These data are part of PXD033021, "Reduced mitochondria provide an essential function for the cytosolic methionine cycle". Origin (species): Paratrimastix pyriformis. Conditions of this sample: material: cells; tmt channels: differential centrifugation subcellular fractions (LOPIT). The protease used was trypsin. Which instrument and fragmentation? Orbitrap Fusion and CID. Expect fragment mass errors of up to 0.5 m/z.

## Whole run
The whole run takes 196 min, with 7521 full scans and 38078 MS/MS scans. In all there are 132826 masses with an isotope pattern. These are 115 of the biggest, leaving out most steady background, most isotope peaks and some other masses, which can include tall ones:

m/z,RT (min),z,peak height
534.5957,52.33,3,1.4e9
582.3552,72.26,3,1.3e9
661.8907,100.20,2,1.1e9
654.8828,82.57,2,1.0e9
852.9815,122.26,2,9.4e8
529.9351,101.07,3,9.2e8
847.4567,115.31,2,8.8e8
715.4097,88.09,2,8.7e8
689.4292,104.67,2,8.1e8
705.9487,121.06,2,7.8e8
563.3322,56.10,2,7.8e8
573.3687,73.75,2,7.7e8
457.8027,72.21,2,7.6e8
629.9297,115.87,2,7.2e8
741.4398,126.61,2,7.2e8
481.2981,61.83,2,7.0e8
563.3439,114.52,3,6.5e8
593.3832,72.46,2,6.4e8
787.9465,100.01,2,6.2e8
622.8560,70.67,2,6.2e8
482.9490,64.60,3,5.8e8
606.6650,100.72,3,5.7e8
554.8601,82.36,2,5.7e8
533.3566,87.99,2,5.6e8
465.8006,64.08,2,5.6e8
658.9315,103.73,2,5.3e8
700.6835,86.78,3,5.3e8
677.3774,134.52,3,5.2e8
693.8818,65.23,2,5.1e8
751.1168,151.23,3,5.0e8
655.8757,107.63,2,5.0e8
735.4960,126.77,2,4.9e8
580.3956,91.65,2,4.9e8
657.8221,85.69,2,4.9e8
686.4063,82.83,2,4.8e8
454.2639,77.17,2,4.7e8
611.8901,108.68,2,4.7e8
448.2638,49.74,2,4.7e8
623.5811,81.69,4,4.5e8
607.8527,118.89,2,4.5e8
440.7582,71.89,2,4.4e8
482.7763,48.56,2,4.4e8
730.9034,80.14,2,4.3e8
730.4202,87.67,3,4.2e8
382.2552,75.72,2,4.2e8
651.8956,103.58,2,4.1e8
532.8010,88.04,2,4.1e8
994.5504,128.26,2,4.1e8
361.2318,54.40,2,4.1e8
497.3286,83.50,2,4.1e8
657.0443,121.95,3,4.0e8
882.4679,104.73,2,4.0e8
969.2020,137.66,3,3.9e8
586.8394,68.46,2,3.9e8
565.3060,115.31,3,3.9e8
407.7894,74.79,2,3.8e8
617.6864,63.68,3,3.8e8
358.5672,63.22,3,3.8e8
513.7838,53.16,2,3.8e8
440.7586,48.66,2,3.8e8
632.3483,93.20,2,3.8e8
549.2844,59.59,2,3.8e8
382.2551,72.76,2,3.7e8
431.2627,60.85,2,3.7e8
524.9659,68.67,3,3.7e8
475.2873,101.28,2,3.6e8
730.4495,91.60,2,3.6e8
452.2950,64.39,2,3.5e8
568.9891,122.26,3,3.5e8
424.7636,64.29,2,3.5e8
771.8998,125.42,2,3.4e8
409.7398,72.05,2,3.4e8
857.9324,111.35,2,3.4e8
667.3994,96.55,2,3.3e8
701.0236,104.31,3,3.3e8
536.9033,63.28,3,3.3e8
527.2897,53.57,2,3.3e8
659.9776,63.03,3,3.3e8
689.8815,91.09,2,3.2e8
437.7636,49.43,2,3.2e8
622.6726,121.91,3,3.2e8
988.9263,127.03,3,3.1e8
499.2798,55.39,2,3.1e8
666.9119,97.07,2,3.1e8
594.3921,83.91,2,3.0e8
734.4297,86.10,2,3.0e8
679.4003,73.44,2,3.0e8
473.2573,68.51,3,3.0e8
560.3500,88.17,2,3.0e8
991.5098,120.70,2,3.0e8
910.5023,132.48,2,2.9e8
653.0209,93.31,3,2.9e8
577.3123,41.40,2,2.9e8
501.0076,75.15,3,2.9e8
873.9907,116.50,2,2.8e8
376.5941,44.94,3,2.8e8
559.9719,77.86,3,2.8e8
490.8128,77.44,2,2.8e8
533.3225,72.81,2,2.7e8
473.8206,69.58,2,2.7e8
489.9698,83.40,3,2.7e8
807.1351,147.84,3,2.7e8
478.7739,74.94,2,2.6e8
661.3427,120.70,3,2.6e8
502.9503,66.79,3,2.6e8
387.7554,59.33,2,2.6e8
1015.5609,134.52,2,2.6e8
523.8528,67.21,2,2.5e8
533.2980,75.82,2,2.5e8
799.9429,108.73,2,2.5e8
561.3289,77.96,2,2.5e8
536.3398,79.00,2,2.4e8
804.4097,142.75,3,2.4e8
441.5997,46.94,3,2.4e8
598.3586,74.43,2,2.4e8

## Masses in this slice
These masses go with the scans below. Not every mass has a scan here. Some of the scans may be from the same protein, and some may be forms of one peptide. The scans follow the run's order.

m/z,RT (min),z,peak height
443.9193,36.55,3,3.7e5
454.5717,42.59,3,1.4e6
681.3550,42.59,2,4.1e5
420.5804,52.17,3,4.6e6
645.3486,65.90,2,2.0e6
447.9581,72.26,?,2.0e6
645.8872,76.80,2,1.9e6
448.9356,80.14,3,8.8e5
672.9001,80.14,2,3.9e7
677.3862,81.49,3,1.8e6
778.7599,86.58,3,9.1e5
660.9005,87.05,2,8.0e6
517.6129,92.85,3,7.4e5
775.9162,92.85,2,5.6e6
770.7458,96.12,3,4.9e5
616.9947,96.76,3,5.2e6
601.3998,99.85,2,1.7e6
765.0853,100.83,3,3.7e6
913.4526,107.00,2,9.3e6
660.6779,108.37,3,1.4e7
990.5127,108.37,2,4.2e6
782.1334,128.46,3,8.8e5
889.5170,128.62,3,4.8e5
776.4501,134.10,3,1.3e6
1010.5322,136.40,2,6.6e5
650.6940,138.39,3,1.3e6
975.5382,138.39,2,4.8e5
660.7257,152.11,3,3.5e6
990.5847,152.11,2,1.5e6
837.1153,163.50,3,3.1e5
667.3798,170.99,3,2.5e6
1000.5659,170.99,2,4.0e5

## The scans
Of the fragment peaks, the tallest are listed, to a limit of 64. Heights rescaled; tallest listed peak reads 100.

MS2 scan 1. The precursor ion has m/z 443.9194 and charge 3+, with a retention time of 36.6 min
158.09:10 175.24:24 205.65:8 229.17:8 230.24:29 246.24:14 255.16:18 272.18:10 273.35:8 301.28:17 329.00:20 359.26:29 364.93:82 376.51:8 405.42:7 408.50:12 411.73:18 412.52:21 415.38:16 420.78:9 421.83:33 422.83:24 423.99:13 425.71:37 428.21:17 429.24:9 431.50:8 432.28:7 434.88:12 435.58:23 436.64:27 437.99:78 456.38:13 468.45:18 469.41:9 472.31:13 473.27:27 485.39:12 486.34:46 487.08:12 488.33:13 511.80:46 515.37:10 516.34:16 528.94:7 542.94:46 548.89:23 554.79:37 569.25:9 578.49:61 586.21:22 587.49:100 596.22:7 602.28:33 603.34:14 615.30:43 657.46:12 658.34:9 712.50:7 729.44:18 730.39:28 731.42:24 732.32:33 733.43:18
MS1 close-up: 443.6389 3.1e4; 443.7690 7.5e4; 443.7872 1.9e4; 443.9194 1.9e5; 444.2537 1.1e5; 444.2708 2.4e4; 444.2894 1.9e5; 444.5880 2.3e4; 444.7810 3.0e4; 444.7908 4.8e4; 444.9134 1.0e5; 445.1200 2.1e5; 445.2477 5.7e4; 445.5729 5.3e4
What it could be: {"[TMT6plex]-RVQDNEIAR": 0.90}
Protein: Vacuolar protein sorting 45A (PAPYR_2712, A0ABQ8UT32)
Explained peaks: {"175.24": "y1", "229.17": "y2-NH3", "246.24": "y2", "359.26": "y3 or y6++", "364.93": "b4++", "421.83": "b5++", "437.99": "p-H2O+++", "485.39": "b2", "486.34": "b6++", "488.33": "y4", "542.94": "b7++", "578.49": "b8++", "602.28": "y5", "603.34": "y5 13C"}

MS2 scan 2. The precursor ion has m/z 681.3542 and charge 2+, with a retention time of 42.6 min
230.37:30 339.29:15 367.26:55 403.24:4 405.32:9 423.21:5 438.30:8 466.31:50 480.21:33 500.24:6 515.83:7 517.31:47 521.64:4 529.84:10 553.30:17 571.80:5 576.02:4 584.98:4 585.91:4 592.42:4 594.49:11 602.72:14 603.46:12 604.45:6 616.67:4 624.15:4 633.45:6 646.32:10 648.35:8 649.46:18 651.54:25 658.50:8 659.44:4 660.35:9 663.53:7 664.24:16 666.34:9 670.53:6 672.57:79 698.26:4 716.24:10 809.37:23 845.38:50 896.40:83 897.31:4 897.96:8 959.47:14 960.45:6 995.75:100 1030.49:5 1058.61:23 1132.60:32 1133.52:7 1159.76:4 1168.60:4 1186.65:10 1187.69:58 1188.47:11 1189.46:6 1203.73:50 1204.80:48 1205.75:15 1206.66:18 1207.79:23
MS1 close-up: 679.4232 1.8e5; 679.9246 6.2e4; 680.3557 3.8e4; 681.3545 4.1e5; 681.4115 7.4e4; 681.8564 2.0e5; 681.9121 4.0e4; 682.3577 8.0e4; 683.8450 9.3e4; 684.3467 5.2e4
What it could be: {"[TMT6plex]-HVSYENVER": 0.99}
Protein: Ras-related protein Rab-11B (PAPYR_5831, A0ABQ8UGR0)
Explained peaks: {"339.29": "a1", "367.26": "b1", "403.24": "y3", "405.32": "y6++", "423.21": "b5++", "438.30": "a2", "466.31": "b2", "480.21": "b6++", "500.24": "y4-NH3", "517.31": "y4", "529.84": "b7++", "553.30": "b3", "594.49": "b8++", "646.32": "y5", "672.57": "p-H2O++", "809.37": "y6", "845.38": "b5", "896.40": "y7", "897.31": "y7 13C", "959.47": "b6", "960.45": "b6 13C", "1030.49": "a7", "1058.61": "b7", "1187.69": "b8"}

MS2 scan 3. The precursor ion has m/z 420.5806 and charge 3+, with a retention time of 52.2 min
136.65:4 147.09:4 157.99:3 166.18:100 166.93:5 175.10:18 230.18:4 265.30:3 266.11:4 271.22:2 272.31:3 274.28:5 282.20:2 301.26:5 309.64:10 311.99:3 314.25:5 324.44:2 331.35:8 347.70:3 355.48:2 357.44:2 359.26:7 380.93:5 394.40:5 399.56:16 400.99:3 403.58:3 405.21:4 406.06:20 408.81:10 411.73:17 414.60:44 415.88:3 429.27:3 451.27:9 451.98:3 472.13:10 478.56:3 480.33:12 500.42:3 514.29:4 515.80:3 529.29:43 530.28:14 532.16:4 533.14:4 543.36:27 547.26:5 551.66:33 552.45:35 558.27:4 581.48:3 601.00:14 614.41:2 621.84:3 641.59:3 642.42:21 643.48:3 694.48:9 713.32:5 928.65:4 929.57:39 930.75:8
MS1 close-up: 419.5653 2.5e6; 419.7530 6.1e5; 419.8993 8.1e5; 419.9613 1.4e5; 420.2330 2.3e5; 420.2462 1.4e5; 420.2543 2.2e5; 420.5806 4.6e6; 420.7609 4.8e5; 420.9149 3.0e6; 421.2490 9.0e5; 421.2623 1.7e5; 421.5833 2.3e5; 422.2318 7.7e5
What it could be: {"[TMT6plex]-ELGIATDRR": 0.99}
Protein: Glycine cleavage system protein L (PAPYR_5544, A0ABQ8UH81)
Explained peaks: {"166.18": "y2++", "175.10": "y1", "274.28": "y4++", "309.64": "y5++", "314.25": "y2-NH3", "359.26": "b1", "414.60": "p-H2O+++", "429.27": "y3-NH3", "451.27": "y8++", "529.29": "b3", "530.28": "b3 13C", "543.36": "b8++", "547.26": "y4", "642.42": "b4", "643.48": "b4 13C", "929.57": "b7", "930.75": "b7 13C"}

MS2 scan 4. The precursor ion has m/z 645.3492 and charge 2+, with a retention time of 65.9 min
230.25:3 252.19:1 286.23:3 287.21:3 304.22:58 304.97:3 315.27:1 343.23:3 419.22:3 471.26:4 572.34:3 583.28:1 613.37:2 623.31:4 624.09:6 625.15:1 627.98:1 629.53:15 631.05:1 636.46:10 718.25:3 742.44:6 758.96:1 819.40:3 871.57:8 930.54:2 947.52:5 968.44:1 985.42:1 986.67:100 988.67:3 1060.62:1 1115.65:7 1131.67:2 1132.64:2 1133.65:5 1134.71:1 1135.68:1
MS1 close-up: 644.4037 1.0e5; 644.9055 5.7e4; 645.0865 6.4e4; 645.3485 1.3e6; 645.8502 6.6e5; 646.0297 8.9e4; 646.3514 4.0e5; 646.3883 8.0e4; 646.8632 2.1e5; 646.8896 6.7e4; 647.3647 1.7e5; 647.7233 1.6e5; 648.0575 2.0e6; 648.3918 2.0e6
What it could be: {"[TMT6plex]-LQTGIEDER": 0.99}
Protein: IQ calmodulin-binding motif protein (PAPYR_3315, A0ABQ8UPU4)
Explained peaks: {"286.23": "y2-H2O", "304.22": "y2", "315.27": "a1", "343.23": "b1", "419.22": "y3", "471.26": "b2", "572.34": "b3", "629.53": "b4", "636.46": "p-H2O++", "718.25": "y6", "742.44": "b5", "819.40": "y7", "871.57": "b6", "947.52": "y8", "986.67": "b7", "1115.65": "b8"}

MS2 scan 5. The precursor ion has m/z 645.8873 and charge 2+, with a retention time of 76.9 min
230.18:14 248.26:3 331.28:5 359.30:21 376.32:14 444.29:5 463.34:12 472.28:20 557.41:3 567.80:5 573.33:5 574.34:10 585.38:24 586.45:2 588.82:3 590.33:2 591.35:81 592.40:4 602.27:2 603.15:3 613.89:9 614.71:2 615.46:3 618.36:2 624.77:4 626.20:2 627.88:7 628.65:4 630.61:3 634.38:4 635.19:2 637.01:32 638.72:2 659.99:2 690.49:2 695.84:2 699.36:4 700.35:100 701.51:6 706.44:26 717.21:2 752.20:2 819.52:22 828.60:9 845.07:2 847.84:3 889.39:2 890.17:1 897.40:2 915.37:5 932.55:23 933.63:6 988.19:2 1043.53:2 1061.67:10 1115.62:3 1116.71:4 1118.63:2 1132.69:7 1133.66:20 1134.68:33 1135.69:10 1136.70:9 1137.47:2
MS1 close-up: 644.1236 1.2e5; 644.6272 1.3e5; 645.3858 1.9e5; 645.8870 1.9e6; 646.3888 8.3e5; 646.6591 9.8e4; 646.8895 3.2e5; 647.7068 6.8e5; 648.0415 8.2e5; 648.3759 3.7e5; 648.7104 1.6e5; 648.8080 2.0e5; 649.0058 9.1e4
What it could be: {"[TMT6plex]-ELLDQSK[TMT6plex]": 0.99}
Protein: IQ calmodulin-binding motif protein (PAPYR_3315, A0ABQ8UPU4)
Explained peaks: {"331.28": "a1", "359.30": "b1", "376.32": "y1", "444.29": "a2", "463.34": "y2", "472.28": "b2", "557.41": "a3", "573.33": "y3-H2O", "574.34": "y3-NH3", "585.38": "b3", "586.45": "b3 13C", "591.35": "y3", "592.40": "y3 13C", "637.01": "p-H2O++", "700.35": "b4", "701.51": "b4 13C", "706.44": "y4", "819.52": "y5", "828.60": "b5", "932.55": "y6", "933.63": "y6 13C"}

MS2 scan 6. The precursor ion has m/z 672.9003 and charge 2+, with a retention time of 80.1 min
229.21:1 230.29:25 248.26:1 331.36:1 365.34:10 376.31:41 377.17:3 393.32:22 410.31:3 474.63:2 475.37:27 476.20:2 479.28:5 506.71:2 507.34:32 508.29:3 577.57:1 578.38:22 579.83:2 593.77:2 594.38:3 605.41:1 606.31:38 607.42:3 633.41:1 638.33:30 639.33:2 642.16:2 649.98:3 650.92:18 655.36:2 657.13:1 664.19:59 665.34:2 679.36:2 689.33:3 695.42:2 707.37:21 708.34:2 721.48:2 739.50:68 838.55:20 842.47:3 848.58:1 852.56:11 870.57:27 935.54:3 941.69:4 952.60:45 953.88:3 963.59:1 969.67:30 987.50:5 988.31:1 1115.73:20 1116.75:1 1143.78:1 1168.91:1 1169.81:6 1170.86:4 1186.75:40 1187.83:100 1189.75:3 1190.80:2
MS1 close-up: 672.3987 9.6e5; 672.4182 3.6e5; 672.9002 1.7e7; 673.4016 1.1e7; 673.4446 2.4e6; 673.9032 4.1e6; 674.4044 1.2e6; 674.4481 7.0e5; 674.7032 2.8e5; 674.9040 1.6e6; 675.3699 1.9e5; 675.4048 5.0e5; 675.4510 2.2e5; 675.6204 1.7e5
What it could be: {"[TMT6plex]-YNVTYVK[TMT6plex]": 0.99}
Protein: Glycine cleavage system protein L (PAPYR_5544, A0ABQ8UH81)
Explained peaks: {"365.34": "a1", "376.31": "y1", "377.17": "y1 13C", "393.32": "b1", "475.37": "y2", "476.20": "y2 13C", "479.28": "a2", "507.34": "b2", "508.29": "b2 13C", "578.38": "a3", "606.31": "b3", "607.42": "b3 13C", "638.33": "y3", "639.33": "y3 13C", "664.19": "p-H2O++", "689.33": "b4-H2O", "707.37": "b4", "708.34": "b4 13C", "739.50": "y4", "838.55": "y5", "842.47": "a5", "852.56": "b5-H2O", "870.57": "b5", "935.54": "y6-NH3", "952.60": "y6", "969.67": "b6"}

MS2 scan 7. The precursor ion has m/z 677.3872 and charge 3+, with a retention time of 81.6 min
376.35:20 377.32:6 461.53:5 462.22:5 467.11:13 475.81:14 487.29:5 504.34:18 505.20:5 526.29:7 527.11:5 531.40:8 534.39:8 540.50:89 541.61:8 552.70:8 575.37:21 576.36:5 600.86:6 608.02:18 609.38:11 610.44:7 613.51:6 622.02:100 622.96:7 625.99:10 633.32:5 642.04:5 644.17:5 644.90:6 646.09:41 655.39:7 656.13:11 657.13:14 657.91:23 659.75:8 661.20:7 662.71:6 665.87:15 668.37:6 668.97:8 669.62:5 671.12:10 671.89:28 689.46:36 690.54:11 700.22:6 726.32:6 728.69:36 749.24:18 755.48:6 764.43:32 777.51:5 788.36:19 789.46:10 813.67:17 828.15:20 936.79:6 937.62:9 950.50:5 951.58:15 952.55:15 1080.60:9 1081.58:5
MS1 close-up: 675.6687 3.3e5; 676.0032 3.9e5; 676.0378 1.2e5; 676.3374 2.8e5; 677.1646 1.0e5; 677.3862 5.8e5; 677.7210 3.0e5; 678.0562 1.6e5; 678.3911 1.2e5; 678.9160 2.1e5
What it could be: {"[TMT6plex]-ALLQASHEYVNAQK[TMT6plex]": 0.99}
Protein: Glycine cleavage system protein L (PAPYR_5544, A0ABQ8UH81)
Explained peaks: {"376.35": "y1", "377.32": "y1 13C", "475.81": "b7++", "487.29": "y2-NH3", "504.34": "y2", "505.20": "y2 13C", "540.50": "b8++", "575.37": "y3", "576.36": "y3 13C", "609.38": "y8++", "622.02": "b9++", "655.39": "b4", "689.46": "y4", "690.54": "y4 13C", "728.69": "b11++", "813.67": "b6", "828.15": "b13++", "950.50": "b7", "951.58": "y6", "1080.60": "y7", "1081.58": "y7 13C"}

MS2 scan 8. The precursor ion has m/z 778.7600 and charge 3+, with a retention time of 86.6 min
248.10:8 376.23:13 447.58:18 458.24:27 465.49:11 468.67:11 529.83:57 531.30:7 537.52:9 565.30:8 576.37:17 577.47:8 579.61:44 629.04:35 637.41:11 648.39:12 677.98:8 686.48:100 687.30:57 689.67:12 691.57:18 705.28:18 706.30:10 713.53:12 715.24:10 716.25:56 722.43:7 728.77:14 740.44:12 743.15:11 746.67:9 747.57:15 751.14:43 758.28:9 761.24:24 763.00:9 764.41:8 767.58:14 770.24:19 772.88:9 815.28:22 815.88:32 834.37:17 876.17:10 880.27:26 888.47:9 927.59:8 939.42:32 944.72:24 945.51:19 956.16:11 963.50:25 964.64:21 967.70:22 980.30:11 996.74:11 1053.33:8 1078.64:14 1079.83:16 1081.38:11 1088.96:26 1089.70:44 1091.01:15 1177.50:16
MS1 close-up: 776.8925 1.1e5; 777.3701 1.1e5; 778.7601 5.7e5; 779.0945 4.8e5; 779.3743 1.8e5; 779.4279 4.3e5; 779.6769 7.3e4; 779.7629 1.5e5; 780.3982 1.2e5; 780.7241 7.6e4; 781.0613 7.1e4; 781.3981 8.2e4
What it could be: {"[TMT6plex]-IDK[TMT6plex]NEVVDEEEEAK[TMT6plex]": 0.99}
Protein: Cation diffusion facilitator 1 (PAPYR_4865, A0ABQ8UJA6)
Explained peaks: {"376.23": "y1", "458.24": "b2", "465.49": "b4++", "529.83": "b5++", "576.37": "y3", "577.47": "y3 13C", "579.61": "b6++", "629.04": "b7++", "686.48": "b8++", "705.28": "y4", "706.30": "y4 13C", "751.14": "b9++", "772.88": "p-H2O+++", "815.88": "b10++", "834.37": "y5", "880.27": "b11++", "939.42": "y12++", "944.72": "b12++", "963.50": "y6", "980.30": "b13++", "996.74": "y13++", "1078.64": "y7", "1177.50": "y8"}

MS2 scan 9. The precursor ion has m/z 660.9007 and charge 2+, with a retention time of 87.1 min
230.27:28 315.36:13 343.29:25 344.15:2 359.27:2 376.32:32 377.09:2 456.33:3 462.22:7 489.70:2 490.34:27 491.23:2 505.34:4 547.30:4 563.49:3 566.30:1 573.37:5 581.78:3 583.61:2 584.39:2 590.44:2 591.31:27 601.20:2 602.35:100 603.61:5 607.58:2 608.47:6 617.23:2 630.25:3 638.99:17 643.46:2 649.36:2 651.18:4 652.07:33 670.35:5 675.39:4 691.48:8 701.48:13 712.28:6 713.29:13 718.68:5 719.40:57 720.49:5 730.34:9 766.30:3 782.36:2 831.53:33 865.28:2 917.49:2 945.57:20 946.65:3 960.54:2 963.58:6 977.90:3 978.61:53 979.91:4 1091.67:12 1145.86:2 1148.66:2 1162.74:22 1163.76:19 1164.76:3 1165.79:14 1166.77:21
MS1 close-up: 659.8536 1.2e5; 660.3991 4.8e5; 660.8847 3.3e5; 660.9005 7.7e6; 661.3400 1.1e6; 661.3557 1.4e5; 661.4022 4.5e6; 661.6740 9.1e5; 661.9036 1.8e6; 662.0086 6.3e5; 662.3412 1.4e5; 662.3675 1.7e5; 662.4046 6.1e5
What it could be: {"[TMT6plex]-LFTQPEK[TMT6plex]": 0.99}
Protein: Vesicle transport protein (PAPYR_432, A0ABQ8UVP5)
Explained peaks: {"315.36": "a1", "343.29": "b1", "359.27": "y1-NH3", "376.32": "y1", "489.70": "y6++", "490.34": "b2", "491.23": "b2 13C", "505.34": "y2", "563.49": "a3", "573.37": "b3-H2O", "591.31": "b3", "602.35": "y3", "652.07": "p-H2O++", "691.48": "a4", "701.48": "b4-H2O", "719.40": "b4", "720.49": "b4 13C", "730.34": "y4", "831.53": "y5", "945.57": "b6", "946.65": "b6 13C", "960.54": "y6-H2O", "978.61": "y6"}

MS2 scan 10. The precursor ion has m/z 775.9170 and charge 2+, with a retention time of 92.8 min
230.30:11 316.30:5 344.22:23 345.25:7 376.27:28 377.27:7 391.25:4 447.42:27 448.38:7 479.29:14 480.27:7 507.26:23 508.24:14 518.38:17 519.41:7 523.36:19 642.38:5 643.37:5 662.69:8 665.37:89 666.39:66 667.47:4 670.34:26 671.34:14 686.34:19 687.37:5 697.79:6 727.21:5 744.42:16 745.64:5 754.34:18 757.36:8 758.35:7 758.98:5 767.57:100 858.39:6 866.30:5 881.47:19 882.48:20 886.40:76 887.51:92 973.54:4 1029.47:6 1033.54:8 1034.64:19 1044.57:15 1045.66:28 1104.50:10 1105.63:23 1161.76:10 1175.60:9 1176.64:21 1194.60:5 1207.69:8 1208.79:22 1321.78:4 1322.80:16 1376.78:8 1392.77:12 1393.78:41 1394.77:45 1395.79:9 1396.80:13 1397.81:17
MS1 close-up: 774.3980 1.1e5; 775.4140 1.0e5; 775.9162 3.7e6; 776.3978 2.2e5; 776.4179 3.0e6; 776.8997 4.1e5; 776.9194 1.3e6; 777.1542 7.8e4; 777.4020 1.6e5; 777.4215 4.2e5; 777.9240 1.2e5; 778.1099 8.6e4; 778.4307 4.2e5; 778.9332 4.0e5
What it could be: {"[TMT6plex]-NYYTDFAAK[TMT6plex]": 0.99}
Protein: Hydroxylamine reductase (PAPYR_8970, A0ABQ8U9F8)
Explained peaks: {"316.30": "a1", "344.22": "b1", "376.27": "y1", "377.27": "y1 13C", "447.42": "y2", "448.38": "y2 13C", "479.29": "a2", "507.26": "b2", "518.38": "y3", "519.41": "y3 13C", "642.38": "a3", "665.37": "y4", "670.34": "b3", "671.34": "b3 13C", "754.34": "b4-NH3", "858.39": "a5", "881.47": "y6", "886.40": "b5", "1033.54": "b6", "1044.57": "y7", "1104.50": "b7", "1175.60": "b8", "1207.69": "y8"}

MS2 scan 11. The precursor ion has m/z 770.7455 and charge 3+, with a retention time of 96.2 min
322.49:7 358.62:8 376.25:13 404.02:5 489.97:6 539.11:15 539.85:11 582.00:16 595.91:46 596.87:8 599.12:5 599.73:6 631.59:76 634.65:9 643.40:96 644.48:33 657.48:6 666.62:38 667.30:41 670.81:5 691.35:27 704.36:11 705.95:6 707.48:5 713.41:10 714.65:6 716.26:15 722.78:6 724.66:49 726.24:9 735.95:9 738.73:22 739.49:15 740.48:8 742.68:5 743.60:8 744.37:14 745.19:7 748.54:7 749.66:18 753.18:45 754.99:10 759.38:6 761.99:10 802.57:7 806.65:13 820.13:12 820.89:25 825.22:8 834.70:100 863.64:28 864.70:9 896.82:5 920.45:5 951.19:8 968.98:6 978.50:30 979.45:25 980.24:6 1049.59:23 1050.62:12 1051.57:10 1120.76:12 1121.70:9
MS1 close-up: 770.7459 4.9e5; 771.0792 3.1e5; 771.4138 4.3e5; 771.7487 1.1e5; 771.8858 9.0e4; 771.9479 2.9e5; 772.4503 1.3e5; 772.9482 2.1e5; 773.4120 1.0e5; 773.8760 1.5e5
What it could be: {"[TMT6plex]-IYTHGEM[Oxidation]LAAN[Deamidated]GYPGLK[TMT6plex]": 0.98}
Protein: Hydroxylamine reductase (PAPYR_8970, A0ABQ8U9F8)
Explained peaks: {"376.25": "y1", "489.97": "y7++", "595.91": "b8++", "631.59": "b9++", "643.40": "y4", "644.48": "y4 13C", "667.30": "b10++", "691.35": "y11++", "724.66": "b11++", "744.37": "b4", "745.19": "b4 13C", "753.18": "b12++", "834.70": "b13++", "978.50": "y7", "1049.59": "y8", "1050.62": "y8 13C"}

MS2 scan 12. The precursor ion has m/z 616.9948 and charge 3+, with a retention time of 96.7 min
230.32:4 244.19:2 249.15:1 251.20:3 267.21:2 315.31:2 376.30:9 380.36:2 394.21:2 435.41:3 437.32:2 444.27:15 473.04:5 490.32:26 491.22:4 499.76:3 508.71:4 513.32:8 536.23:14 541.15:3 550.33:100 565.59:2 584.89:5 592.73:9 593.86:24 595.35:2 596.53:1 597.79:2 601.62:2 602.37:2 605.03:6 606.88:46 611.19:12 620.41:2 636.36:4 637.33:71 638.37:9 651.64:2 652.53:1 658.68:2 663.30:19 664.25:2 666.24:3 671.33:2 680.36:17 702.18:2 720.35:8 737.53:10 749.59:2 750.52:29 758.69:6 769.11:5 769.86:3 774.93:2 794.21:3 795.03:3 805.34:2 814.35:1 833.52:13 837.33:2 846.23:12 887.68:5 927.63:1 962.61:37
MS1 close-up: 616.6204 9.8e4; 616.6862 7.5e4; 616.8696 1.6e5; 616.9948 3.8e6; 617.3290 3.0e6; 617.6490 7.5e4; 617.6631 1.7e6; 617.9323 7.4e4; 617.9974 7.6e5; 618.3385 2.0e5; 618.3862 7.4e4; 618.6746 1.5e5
What it could be: {"[TMT6plex]-ASC[Carbamidomethyl]DGIEHLFNK[TMT6plex]": 0.99}
Protein: Glycine cleavage system protein L (PAPYR_5544, A0ABQ8UH81)
Explained peaks: {"376.30": "y1", "444.27": "y5++", "490.32": "y2", "491.22": "y2 13C", "550.33": "b8++", "584.89": "y8-H2O++", "593.86": "y8++", "597.79": "b9-H2O++", "606.88": "b9++", "611.19": "p-H2O+++", "637.33": "y3", "638.37": "y3 13C", "663.30": "b4", "664.25": "b4 13C", "680.36": "b10++", "720.35": "b5", "737.53": "b11++", "750.52": "y4", "833.52": "b6", "887.68": "y5", "962.61": "b7"}

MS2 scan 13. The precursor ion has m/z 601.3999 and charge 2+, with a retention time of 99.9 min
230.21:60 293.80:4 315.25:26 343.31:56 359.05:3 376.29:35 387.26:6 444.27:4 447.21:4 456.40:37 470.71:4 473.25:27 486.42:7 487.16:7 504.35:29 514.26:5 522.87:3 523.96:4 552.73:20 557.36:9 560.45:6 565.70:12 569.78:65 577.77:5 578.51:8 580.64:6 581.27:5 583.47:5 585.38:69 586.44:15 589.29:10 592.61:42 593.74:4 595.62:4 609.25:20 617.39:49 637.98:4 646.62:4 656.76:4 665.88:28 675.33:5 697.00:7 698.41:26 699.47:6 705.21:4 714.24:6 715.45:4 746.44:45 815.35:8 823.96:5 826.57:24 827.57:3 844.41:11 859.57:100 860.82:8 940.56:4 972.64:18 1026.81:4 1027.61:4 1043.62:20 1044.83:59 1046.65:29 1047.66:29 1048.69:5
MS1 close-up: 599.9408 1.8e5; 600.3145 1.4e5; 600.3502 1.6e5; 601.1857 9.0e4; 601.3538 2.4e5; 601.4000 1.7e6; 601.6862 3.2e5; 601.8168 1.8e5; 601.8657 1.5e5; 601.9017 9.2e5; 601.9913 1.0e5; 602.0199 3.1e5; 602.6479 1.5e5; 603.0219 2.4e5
What it could be: {"[TMT6plex]-LLELGAK[TMT6plex]": 0.95}
Protein: Iron hydrogenase (PAPYR_8536, A0ABQ8UAG1)
Explained peaks: {"315.25": "a1", "343.31": "b1", "376.29": "y1", "447.21": "y2", "456.40": "b2", "486.42": "y3-H2O", "504.35": "y3", "557.36": "a3", "585.38": "b3", "586.44": "b3 13C", "592.61": "p-H2O++", "617.39": "y4", "698.41": "b4", "699.47": "b4 13C", "746.44": "y5", "826.57": "b6", "827.57": "b6 13C", "859.57": "y6"}

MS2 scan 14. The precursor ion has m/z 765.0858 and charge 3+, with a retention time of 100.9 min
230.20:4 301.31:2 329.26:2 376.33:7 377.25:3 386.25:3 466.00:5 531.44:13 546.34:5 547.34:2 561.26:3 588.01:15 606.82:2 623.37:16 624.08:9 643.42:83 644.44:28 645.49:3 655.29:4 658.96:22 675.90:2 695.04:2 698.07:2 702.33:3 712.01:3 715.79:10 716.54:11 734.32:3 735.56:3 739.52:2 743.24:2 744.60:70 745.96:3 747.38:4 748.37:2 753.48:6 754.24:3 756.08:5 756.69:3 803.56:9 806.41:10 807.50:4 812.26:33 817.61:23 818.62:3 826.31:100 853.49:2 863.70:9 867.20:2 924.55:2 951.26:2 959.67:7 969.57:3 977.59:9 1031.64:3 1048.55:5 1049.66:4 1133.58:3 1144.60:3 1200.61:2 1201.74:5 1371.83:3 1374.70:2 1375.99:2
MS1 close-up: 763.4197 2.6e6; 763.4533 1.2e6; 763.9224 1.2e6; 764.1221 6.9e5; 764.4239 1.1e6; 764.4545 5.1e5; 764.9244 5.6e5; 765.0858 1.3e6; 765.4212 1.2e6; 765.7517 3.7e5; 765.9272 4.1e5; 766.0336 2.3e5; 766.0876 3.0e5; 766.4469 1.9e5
Relative to scan 11, this peptide measures about 16.98 Da lighter. Shared peaks include that scan's y1 and y4. Moved by the same mass, divided by the ion's charge: that scan's b9++ to 623.37, b10++ to 658.96, b11++ to 715.79, b13++ to 826.31.
What it could be: {"[TMT6plex]-IYTHGEMLAANGYPGLK[TMT6plex]": 0.99}
Protein: Hydroxylamine reductase (PAPYR_8970, A0ABQ8U9F8)
Explained peaks: {"376.33": "y1", "377.25": "y1 13C", "531.44": "b7++", "546.34": "y3", "547.34": "y3 13C", "588.01": "b8++", "623.37": "b9++", "643.42": "y4", "644.44": "y4 13C", "658.96": "b10++", "715.79": "b11++", "744.60": "b12++ or b4", "806.41": "y5", "807.50": "y5 13C", "826.31": "b13++", "863.70": "y6", "977.59": "y7", "1048.55": "y8", "1049.66": "y8 13C"}

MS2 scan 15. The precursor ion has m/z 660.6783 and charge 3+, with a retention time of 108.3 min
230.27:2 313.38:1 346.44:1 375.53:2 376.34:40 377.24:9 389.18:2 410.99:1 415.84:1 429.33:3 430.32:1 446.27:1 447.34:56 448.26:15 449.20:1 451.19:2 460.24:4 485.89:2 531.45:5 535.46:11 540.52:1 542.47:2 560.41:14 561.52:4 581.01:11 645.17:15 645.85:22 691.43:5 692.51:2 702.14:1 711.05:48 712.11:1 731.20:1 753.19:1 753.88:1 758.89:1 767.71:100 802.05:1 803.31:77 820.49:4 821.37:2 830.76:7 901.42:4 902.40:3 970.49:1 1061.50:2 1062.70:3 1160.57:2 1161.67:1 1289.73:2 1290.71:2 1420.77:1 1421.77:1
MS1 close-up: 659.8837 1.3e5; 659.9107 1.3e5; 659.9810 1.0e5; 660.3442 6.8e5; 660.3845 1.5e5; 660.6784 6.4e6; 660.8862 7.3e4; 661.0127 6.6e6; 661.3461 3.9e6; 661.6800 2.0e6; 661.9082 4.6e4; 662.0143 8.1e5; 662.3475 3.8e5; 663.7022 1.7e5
What it could be: {"[TMT6plex]-AEEDGVAC[Carbamidomethyl]VEMIAK[TMT6plex]": 0.99}
Protein: Glycine cleavage system protein L (PAPYR_5544, A0ABQ8UH81)
Explained peaks: {"376.34": "y1", "377.24": "y1 13C", "429.33": "y2-H2O", "447.34": "y2", "448.26": "y2 13C", "460.24": "y6++", "560.41": "y3", "561.52": "y3 13C", "581.01": "b9++", "645.17": "b10++ or y10-H2O++", "691.43": "y4", "692.51": "y4 13C", "711.05": "b11++", "767.71": "b12++", "803.31": "b13++", "820.49": "y5", "821.37": "y5 13C", "901.42": "b7", "902.40": "b7 13C", "1061.50": "b8", "1062.70": "y7-NH3", "1160.57": "b9", "1161.67": "b9 13C"}

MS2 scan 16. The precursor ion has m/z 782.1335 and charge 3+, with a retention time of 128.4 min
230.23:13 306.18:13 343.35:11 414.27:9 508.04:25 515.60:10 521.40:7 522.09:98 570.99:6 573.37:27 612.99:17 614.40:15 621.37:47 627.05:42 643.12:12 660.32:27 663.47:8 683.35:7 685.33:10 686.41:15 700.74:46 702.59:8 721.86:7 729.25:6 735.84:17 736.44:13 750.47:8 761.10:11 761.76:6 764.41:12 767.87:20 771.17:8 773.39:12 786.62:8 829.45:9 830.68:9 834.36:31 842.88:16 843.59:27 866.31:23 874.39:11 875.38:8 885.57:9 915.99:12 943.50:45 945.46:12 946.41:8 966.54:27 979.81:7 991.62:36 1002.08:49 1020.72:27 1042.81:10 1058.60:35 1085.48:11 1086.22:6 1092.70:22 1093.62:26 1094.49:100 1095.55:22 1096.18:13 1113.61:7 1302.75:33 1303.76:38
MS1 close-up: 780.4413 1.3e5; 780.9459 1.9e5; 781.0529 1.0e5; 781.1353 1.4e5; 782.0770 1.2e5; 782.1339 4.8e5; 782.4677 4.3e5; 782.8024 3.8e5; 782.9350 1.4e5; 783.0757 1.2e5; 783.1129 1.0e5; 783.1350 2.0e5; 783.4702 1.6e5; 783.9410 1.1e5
What it could be: {"[TMT6plex]-LATVAK[TMT6plex]PIFATLPQEMR": 0.99}
Protein: Hydroxylamine reductase (PAPYR_8970, A0ABQ8U9F8)
Explained peaks: {"306.18": "y2", "343.35": "b1", "414.27": "b2", "522.09": "b6++", "614.40": "b4", "627.05": "b8++", "660.32": "y5", "685.33": "b5", "700.74": "b9++", "735.84": "b10++", "773.39": "y6", "786.62": "b11++", "834.36": "b12-H2O++", "866.31": "y13++", "874.39": "y7", "915.99": "y14++", "945.46": "y8", "946.41": "y8 13C", "966.54": "y15++", "1042.81": "b6", "1092.70": "y9", "1302.75": "y11"}

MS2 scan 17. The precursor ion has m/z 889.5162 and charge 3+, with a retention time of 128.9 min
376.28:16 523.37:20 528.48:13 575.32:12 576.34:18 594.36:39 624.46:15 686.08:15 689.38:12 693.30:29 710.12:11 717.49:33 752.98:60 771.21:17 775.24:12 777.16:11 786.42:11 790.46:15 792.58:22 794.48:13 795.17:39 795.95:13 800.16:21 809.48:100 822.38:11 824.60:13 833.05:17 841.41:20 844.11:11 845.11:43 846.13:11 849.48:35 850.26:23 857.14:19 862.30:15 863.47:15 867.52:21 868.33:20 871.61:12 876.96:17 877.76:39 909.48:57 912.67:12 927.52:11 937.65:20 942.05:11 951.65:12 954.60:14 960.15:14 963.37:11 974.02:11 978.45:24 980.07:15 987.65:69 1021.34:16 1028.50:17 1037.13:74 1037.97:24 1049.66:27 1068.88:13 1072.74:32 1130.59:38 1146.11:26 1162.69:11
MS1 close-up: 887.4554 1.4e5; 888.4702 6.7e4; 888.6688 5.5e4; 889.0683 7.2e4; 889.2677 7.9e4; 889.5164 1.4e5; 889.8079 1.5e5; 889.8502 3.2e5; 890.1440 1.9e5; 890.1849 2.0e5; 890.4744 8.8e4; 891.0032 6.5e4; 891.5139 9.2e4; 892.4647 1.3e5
What it could be: {"[TMT6plex]-ILGVHTIGGVAGEAIAEGVVAM[Oxidation]K[TMT6plex]": 0.99}
Protein: Glycine cleavage system protein L (PAPYR_5544, A0ABQ8UH81)
Explained peaks: {"376.28": "y1", "523.37": "y2", "576.34": "y3-H2O", "594.36": "y3", "624.46": "b11++", "693.30": "y4", "717.49": "b13++", "752.98": "b14++", "792.58": "y5", "795.17": "y14++", "809.48": "b15++", "845.11": "b16++", "849.48": "y6", "909.48": "b17++ or y17++", "978.45": "y7", "987.65": "b19++", "1037.13": "b20++", "1049.66": "y8", "1072.74": "b21++", "1146.11": "b22++", "1162.69": "y9 or y22++"}

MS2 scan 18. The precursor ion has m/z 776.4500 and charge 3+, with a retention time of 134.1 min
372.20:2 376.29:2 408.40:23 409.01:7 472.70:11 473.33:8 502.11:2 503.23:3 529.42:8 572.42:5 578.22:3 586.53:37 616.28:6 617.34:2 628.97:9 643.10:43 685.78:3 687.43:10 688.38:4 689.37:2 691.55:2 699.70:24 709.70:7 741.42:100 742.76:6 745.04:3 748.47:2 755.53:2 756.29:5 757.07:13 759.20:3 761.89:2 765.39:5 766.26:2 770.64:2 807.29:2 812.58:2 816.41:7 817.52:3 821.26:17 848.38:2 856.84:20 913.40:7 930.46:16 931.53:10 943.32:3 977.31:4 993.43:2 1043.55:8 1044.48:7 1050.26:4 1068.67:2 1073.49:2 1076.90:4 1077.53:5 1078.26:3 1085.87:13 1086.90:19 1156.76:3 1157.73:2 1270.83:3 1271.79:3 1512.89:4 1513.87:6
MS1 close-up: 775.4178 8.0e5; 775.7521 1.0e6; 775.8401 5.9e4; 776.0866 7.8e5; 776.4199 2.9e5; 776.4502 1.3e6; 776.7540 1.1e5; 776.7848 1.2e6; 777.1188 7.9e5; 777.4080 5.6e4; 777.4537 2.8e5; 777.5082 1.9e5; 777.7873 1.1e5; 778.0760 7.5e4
What it could be: {"[TMT6plex]-LK[TMT6plex]DEINLLNEAIQAER": 0.99}
Protein: IQ calmodulin-binding motif protein (PAPYR_3315, A0ABQ8UPU4)
Explained peaks: {"408.40": "b3++", "472.70": "b4++", "503.23": "y4", "529.42": "b5++", "586.53": "b6++", "616.28": "y5", "617.34": "y5 13C", "643.10": "b7++", "687.43": "y6", "688.38": "y6 13C", "699.70": "b8++", "757.07": "y13++", "816.41": "y7", "817.52": "y7 13C", "821.26": "b10++", "856.84": "b11++", "930.46": "y8", "931.53": "y8 13C", "977.31": "b13++", "1043.55": "y9", "1156.76": "y10", "1157.73": "y10 13C", "1512.89": "y13"}

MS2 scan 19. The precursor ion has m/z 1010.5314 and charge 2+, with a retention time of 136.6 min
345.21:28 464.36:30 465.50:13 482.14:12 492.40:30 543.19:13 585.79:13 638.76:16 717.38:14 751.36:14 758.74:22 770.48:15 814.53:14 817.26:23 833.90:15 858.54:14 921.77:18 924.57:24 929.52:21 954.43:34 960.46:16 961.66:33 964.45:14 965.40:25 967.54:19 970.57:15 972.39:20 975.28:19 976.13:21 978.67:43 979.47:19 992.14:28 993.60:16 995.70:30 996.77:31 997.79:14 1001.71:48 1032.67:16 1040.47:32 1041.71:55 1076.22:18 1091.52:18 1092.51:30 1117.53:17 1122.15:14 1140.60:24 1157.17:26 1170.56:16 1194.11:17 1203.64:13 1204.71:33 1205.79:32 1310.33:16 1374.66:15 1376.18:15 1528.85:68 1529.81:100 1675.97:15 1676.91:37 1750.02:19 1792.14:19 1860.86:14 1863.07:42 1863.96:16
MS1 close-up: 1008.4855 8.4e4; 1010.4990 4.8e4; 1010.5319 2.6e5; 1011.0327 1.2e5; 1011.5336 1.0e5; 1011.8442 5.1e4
What it could be: {"[TMT6plex]-DFPGAVLMTTNC[Carbamidomethyl]VIPR": 0.99}
Protein: Hydroxylamine reductase (PAPYR_8970, A0ABQ8U9F8)
Explained peaks: {"345.21": "b1", "464.36": "a2", "492.40": "b2", "717.38": "b5", "929.52": "b7", "960.46": "y8", "1001.71": "p-H2O++", "1032.67": "a8", "1091.52": "y9", "1204.71": "y10", "1374.66": "y12", "1528.85": "y14", "1675.97": "y15"}

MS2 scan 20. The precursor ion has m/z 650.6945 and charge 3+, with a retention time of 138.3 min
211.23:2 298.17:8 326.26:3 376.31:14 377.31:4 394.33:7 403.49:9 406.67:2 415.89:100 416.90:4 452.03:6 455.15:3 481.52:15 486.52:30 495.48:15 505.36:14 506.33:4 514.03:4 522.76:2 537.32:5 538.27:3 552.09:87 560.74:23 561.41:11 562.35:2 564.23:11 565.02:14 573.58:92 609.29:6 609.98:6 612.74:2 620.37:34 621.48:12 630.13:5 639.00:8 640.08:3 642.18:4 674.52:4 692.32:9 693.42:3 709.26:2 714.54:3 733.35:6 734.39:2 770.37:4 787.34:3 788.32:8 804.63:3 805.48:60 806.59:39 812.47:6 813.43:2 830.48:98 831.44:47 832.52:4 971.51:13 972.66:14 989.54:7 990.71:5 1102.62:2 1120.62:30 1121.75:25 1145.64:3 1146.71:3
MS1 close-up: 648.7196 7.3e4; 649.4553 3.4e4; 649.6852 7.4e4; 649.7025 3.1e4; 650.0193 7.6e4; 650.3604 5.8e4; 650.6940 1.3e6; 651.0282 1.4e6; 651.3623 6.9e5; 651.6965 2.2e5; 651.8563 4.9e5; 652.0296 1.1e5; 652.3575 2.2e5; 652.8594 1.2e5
What it could be: {"[TMT6plex]-DVFTLPSMPIDEK[TMT6plex]": 0.99}
Protein: Glycine cleavage system protein L (PAPYR_5544, A0ABQ8UH81)
Explained peaks: {"376.31": "y1", "377.31": "y1 13C", "403.49": "b5++", "415.89": "y5++", "481.52": "y6++", "486.52": "b7-H2O++", "495.48": "b7++", "505.36": "y2", "506.33": "y2 13C", "552.09": "b8-H2O++", "560.74": "b8++", "564.23": "y8-H2O++", "573.58": "y8++", "620.37": "y3", "621.48": "y3 13C", "692.32": "b4", "693.42": "b4 13C", "805.48": "b5", "806.59": "b5 13C", "812.47": "y5-H2O", "830.48": "y5", "831.44": "y5 13C", "971.51": "b7-H2O", "989.54": "b7", "990.71": "b7 13C", "1102.62": "b8-H2O", "1120.62": "b8", "1121.75": "b8 13C", "1145.64": "y8", "1146.71": "y8 13C"}

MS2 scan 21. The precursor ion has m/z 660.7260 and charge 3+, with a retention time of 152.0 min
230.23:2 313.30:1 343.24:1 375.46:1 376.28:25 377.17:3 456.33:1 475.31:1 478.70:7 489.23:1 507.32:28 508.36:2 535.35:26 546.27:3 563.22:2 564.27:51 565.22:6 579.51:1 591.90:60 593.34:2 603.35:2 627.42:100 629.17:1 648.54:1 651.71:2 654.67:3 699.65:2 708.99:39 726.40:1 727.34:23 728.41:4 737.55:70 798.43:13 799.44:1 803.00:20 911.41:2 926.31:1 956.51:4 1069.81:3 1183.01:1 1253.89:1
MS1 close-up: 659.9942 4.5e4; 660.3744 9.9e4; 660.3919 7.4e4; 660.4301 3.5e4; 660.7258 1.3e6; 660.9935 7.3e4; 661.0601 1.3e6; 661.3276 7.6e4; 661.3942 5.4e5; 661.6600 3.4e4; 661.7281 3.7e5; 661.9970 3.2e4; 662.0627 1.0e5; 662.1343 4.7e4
What it could be: {"[TMT6plex]-TVVGLQELIAYGMK[TMT6plex]": 0.99}
Protein: Hydroxylamine reductase (PAPYR_8970, A0ABQ8U9F8)
Explained peaks: {"376.28": "y1", "377.17": "y1 13C", "478.70": "b7++", "507.32": "y2", "508.36": "y2 13C", "535.35": "b8++", "546.27": "y3-H2O", "564.27": "y3", "565.22": "y3 13C", "591.90": "b9++", "627.42": "b10++", "654.67": "p-H2O+++", "699.65": "b5", "708.99": "b11++", "727.34": "y4", "737.55": "b12++", "798.43": "y5", "799.44": "y5 13C", "803.00": "b13++", "956.51": "b7", "1069.81": "b8"}

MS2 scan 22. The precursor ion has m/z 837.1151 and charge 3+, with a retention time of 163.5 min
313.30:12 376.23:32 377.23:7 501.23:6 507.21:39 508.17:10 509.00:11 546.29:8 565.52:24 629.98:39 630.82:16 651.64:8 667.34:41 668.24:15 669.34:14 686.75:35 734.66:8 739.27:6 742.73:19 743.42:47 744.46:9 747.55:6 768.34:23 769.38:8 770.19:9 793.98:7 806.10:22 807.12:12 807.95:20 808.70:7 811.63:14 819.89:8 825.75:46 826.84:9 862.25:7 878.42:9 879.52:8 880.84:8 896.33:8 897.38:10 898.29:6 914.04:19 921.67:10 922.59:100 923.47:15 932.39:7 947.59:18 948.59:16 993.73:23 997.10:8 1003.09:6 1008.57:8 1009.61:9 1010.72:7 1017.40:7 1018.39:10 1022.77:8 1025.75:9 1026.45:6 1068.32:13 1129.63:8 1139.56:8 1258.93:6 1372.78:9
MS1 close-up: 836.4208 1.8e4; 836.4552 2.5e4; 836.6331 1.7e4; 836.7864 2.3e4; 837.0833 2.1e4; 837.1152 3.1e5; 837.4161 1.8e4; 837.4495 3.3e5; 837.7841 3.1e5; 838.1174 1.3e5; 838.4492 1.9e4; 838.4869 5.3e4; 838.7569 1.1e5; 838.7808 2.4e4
What it could be: {"[TMT6plex]-EVTEQSLLELLEQTC[Carbamidomethyl]MK[TMT6plex]": 0.99}
Protein: IQ calmodulin-binding motif protein (PAPYR_3315, A0ABQ8UPU4)
Explained peaks: {"376.23": "y1", "377.23": "y1 13C", "507.21": "y2", "508.17": "y2 13C", "565.52": "b8++", "629.98": "b9++", "667.34": "y3", "668.24": "y3 13C", "686.75": "b10++", "743.42": "b11++", "747.55": "y10++", "768.34": "y4", "769.38": "y4 13C", "878.42": "y5-H2O", "896.33": "y5", "1008.57": "y6-NH3", "1017.40": "y15-H2O++", "1026.45": "y15++", "1129.63": "b8"}

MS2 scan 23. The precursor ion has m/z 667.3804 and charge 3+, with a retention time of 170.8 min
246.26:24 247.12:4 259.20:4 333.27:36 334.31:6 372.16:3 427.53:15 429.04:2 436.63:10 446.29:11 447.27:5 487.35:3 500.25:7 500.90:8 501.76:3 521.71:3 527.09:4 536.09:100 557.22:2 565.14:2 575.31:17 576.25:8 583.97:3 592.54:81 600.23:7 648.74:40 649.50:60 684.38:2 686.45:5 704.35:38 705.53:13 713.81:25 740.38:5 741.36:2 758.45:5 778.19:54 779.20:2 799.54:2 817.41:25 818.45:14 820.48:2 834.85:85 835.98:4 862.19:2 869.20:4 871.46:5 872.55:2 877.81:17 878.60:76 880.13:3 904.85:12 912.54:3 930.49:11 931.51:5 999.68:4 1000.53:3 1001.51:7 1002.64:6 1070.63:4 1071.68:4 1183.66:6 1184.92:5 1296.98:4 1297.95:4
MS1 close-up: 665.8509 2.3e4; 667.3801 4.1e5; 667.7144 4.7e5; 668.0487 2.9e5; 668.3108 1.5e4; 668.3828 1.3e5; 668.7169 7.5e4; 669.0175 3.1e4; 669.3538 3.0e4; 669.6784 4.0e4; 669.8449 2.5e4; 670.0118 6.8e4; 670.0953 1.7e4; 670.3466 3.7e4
What it could be: {"[TMT6plex]-QEIASLQALIEELSAR": 0.99}
Protein: Hydroxylamine reductase (PAPYR_8970, A0ABQ8U9F8)
Explained peaks: {"246.26": "y2", "333.27": "y3", "446.29": "y4", "447.27": "y4 13C", "487.35": "b2", "536.09": "b8++", "575.31": "y5", "576.25": "y5 13C", "592.54": "b9++", "600.23": "b3", "648.74": "b10++", "704.35": "y6", "705.53": "y6 13C", "713.81": "b11++", "740.38": "b5-H2O", "758.45": "b5", "778.19": "b12++", "817.41": "y7", "818.45": "y7 13C", "834.85": "b13++", "871.46": "b6", "872.55": "b6 13C", "877.81": "b14++", "904.85": "b15-H2O++ or b15-NH3++", "912.54": "y8-H2O", "930.49": "y8", "931.51": "y8 13C", "999.68": "b7", "1000.53": "b7 13C", "1001.51": "y9", "1070.63": "b8", "1183.66": "b9"}

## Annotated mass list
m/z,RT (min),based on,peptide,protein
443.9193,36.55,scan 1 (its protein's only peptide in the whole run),[TMT6plex]-RVQDNEIAR,Vacuolar protein sorting 45A (A0ABQ8UT32) (rests on one peptide)
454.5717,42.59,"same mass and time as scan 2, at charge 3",[TMT6plex]-HVSYENVER,Ras-related protein Rab-11B (A0ABQ8UGR0)
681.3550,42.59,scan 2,[TMT6plex]-HVSYENVER,Ras-related protein Rab-11B (A0ABQ8UGR0)
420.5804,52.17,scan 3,[TMT6plex]-ELGIATDRR,Glycine cleavage system protein L (A0ABQ8UH81)
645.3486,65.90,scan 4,[TMT6plex]-LQTGIEDER,IQ calmodulin-binding motif protein (A0ABQ8UPU4)
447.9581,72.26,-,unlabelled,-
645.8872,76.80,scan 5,[TMT6plex]-ELLDQSK[TMT6plex],IQ calmodulin-binding motif protein (A0ABQ8UPU4)
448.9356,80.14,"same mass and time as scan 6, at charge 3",[TMT6plex]-YNVTYVK[TMT6plex],Glycine cleavage system protein L (A0ABQ8UH81)
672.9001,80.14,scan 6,[TMT6plex]-YNVTYVK[TMT6plex],Glycine cleavage system protein L (A0ABQ8UH81)
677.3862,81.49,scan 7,[TMT6plex]-ALLQASHEYVNAQK[TMT6plex],Glycine cleavage system protein L (A0ABQ8UH81)
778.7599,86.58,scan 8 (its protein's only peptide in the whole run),[TMT6plex]-IDK[TMT6plex]NEVVDEEEEAK[TMT6plex],Cation diffusion facilitator 1 (A0ABQ8UJA6) (rests on one peptide)
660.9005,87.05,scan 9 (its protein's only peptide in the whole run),[TMT6plex]-LFTQPEK[TMT6plex],Vesicle transport protein (A0ABQ8UVP5) (rests on one peptide)
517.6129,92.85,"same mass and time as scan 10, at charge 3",[TMT6plex]-NYYTDFAAK[TMT6plex],Hydroxylamine reductase (A0ABQ8U9F8)
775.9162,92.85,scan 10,[TMT6plex]-NYYTDFAAK[TMT6plex],Hydroxylamine reductase (A0ABQ8U9F8)
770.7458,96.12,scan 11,[TMT6plex]-IYTHGEM[Oxidation]LAAN[Deamidated]GYPGLK[TMT6plex],Hydroxylamine reductase (A0ABQ8U9F8)
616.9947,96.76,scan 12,[TMT6plex]-ASC[Carbamidomethyl]DGIEHLFNK[TMT6plex],Glycine cleavage system protein L (A0ABQ8UH81)
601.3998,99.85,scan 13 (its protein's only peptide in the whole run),[TMT6plex]-LLELGAK[TMT6plex],Iron hydrogenase (A0ABQ8UAG1) (rests on one peptide)
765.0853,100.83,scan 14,[TMT6plex]-IYTHGEMLAANGYPGLK[TMT6plex],Hydroxylamine reductase (A0ABQ8U9F8)
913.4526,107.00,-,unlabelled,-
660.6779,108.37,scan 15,[TMT6plex]-AEEDGVAC[Carbamidomethyl]VEMIAK[TMT6plex],Glycine cleavage system protein L (A0ABQ8UH81)
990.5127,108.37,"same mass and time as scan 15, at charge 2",[TMT6plex]-AEEDGVAC[Carbamidomethyl]VEMIAK[TMT6plex],Glycine cleavage system protein L (A0ABQ8UH81)
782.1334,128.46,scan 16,[TMT6plex]-LATVAK[TMT6plex]PIFATLPQEMR,Hydroxylamine reductase (A0ABQ8U9F8)
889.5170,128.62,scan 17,[TMT6plex]-ILGVHTIGGVAGEAIAEGVVAM[Oxidation]K[TMT6plex],Glycine cleavage system protein L (A0ABQ8UH81)
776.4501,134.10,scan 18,[TMT6plex]-LK[TMT6plex]DEINLLNEAIQAER,IQ calmodulin-binding motif protein (A0ABQ8UPU4)
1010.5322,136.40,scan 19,[TMT6plex]-DFPGAVLMTTNC[Carbamidomethyl]VIPR,Hydroxylamine reductase (A0ABQ8U9F8)
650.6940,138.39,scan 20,[TMT6plex]-DVFTLPSMPIDEK[TMT6plex],Glycine cleavage system protein L (A0ABQ8UH81)
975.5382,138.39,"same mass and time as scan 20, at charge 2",[TMT6plex]-DVFTLPSMPIDEK[TMT6plex],Glycine cleavage system protein L (A0ABQ8UH81)
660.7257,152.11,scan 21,[TMT6plex]-TVVGLQELIAYGMK[TMT6plex],Hydroxylamine reductase (A0ABQ8U9F8)
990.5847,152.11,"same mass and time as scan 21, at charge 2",[TMT6plex]-TVVGLQELIAYGMK[TMT6plex],Hydroxylamine reductase (A0ABQ8U9F8)
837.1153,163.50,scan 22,[TMT6plex]-EVTEQSLLELLEQTC[Carbamidomethyl]MK[TMT6plex],IQ calmodulin-binding motif protein (A0ABQ8UPU4)
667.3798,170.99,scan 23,[TMT6plex]-QEIASLQALIEELSAR,Hydroxylamine reductase (A0ABQ8U9F8)
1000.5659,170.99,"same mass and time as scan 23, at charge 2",[TMT6plex]-QEIASLQALIEELSAR,Hydroxylamine reductase (A0ABQ8U9F8)

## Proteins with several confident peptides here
- Scans 3, 6, 7, 12, 15, 17 and 20: 7 peptides of Glycine cleavage system protein L (PAPYR_5544, A0ABQ8UH81). These scans cover residues 50-63, 93-111, 146-158, 309-317, 349-362 and 435-457 of its 493 residues.
- Scans 4, 5, 18 and 22: 4 peptides of IQ calmodulin-binding motif protein (PAPYR_3315, A0ABQ8UPU4). These scans cover residues 562-570, 621-627, 718-733 and 766-782 of its 789 residues.
- Scans 10, 11, 14, 16, 19, 21 and 23: 6 peptides of Hydroxylamine reductase (PAPYR_8970, A0ABQ8U9F8). These scans cover residues 50-66, 93-108, 143-156, 267-283, 305-320 and 420-428 of its 687 residues.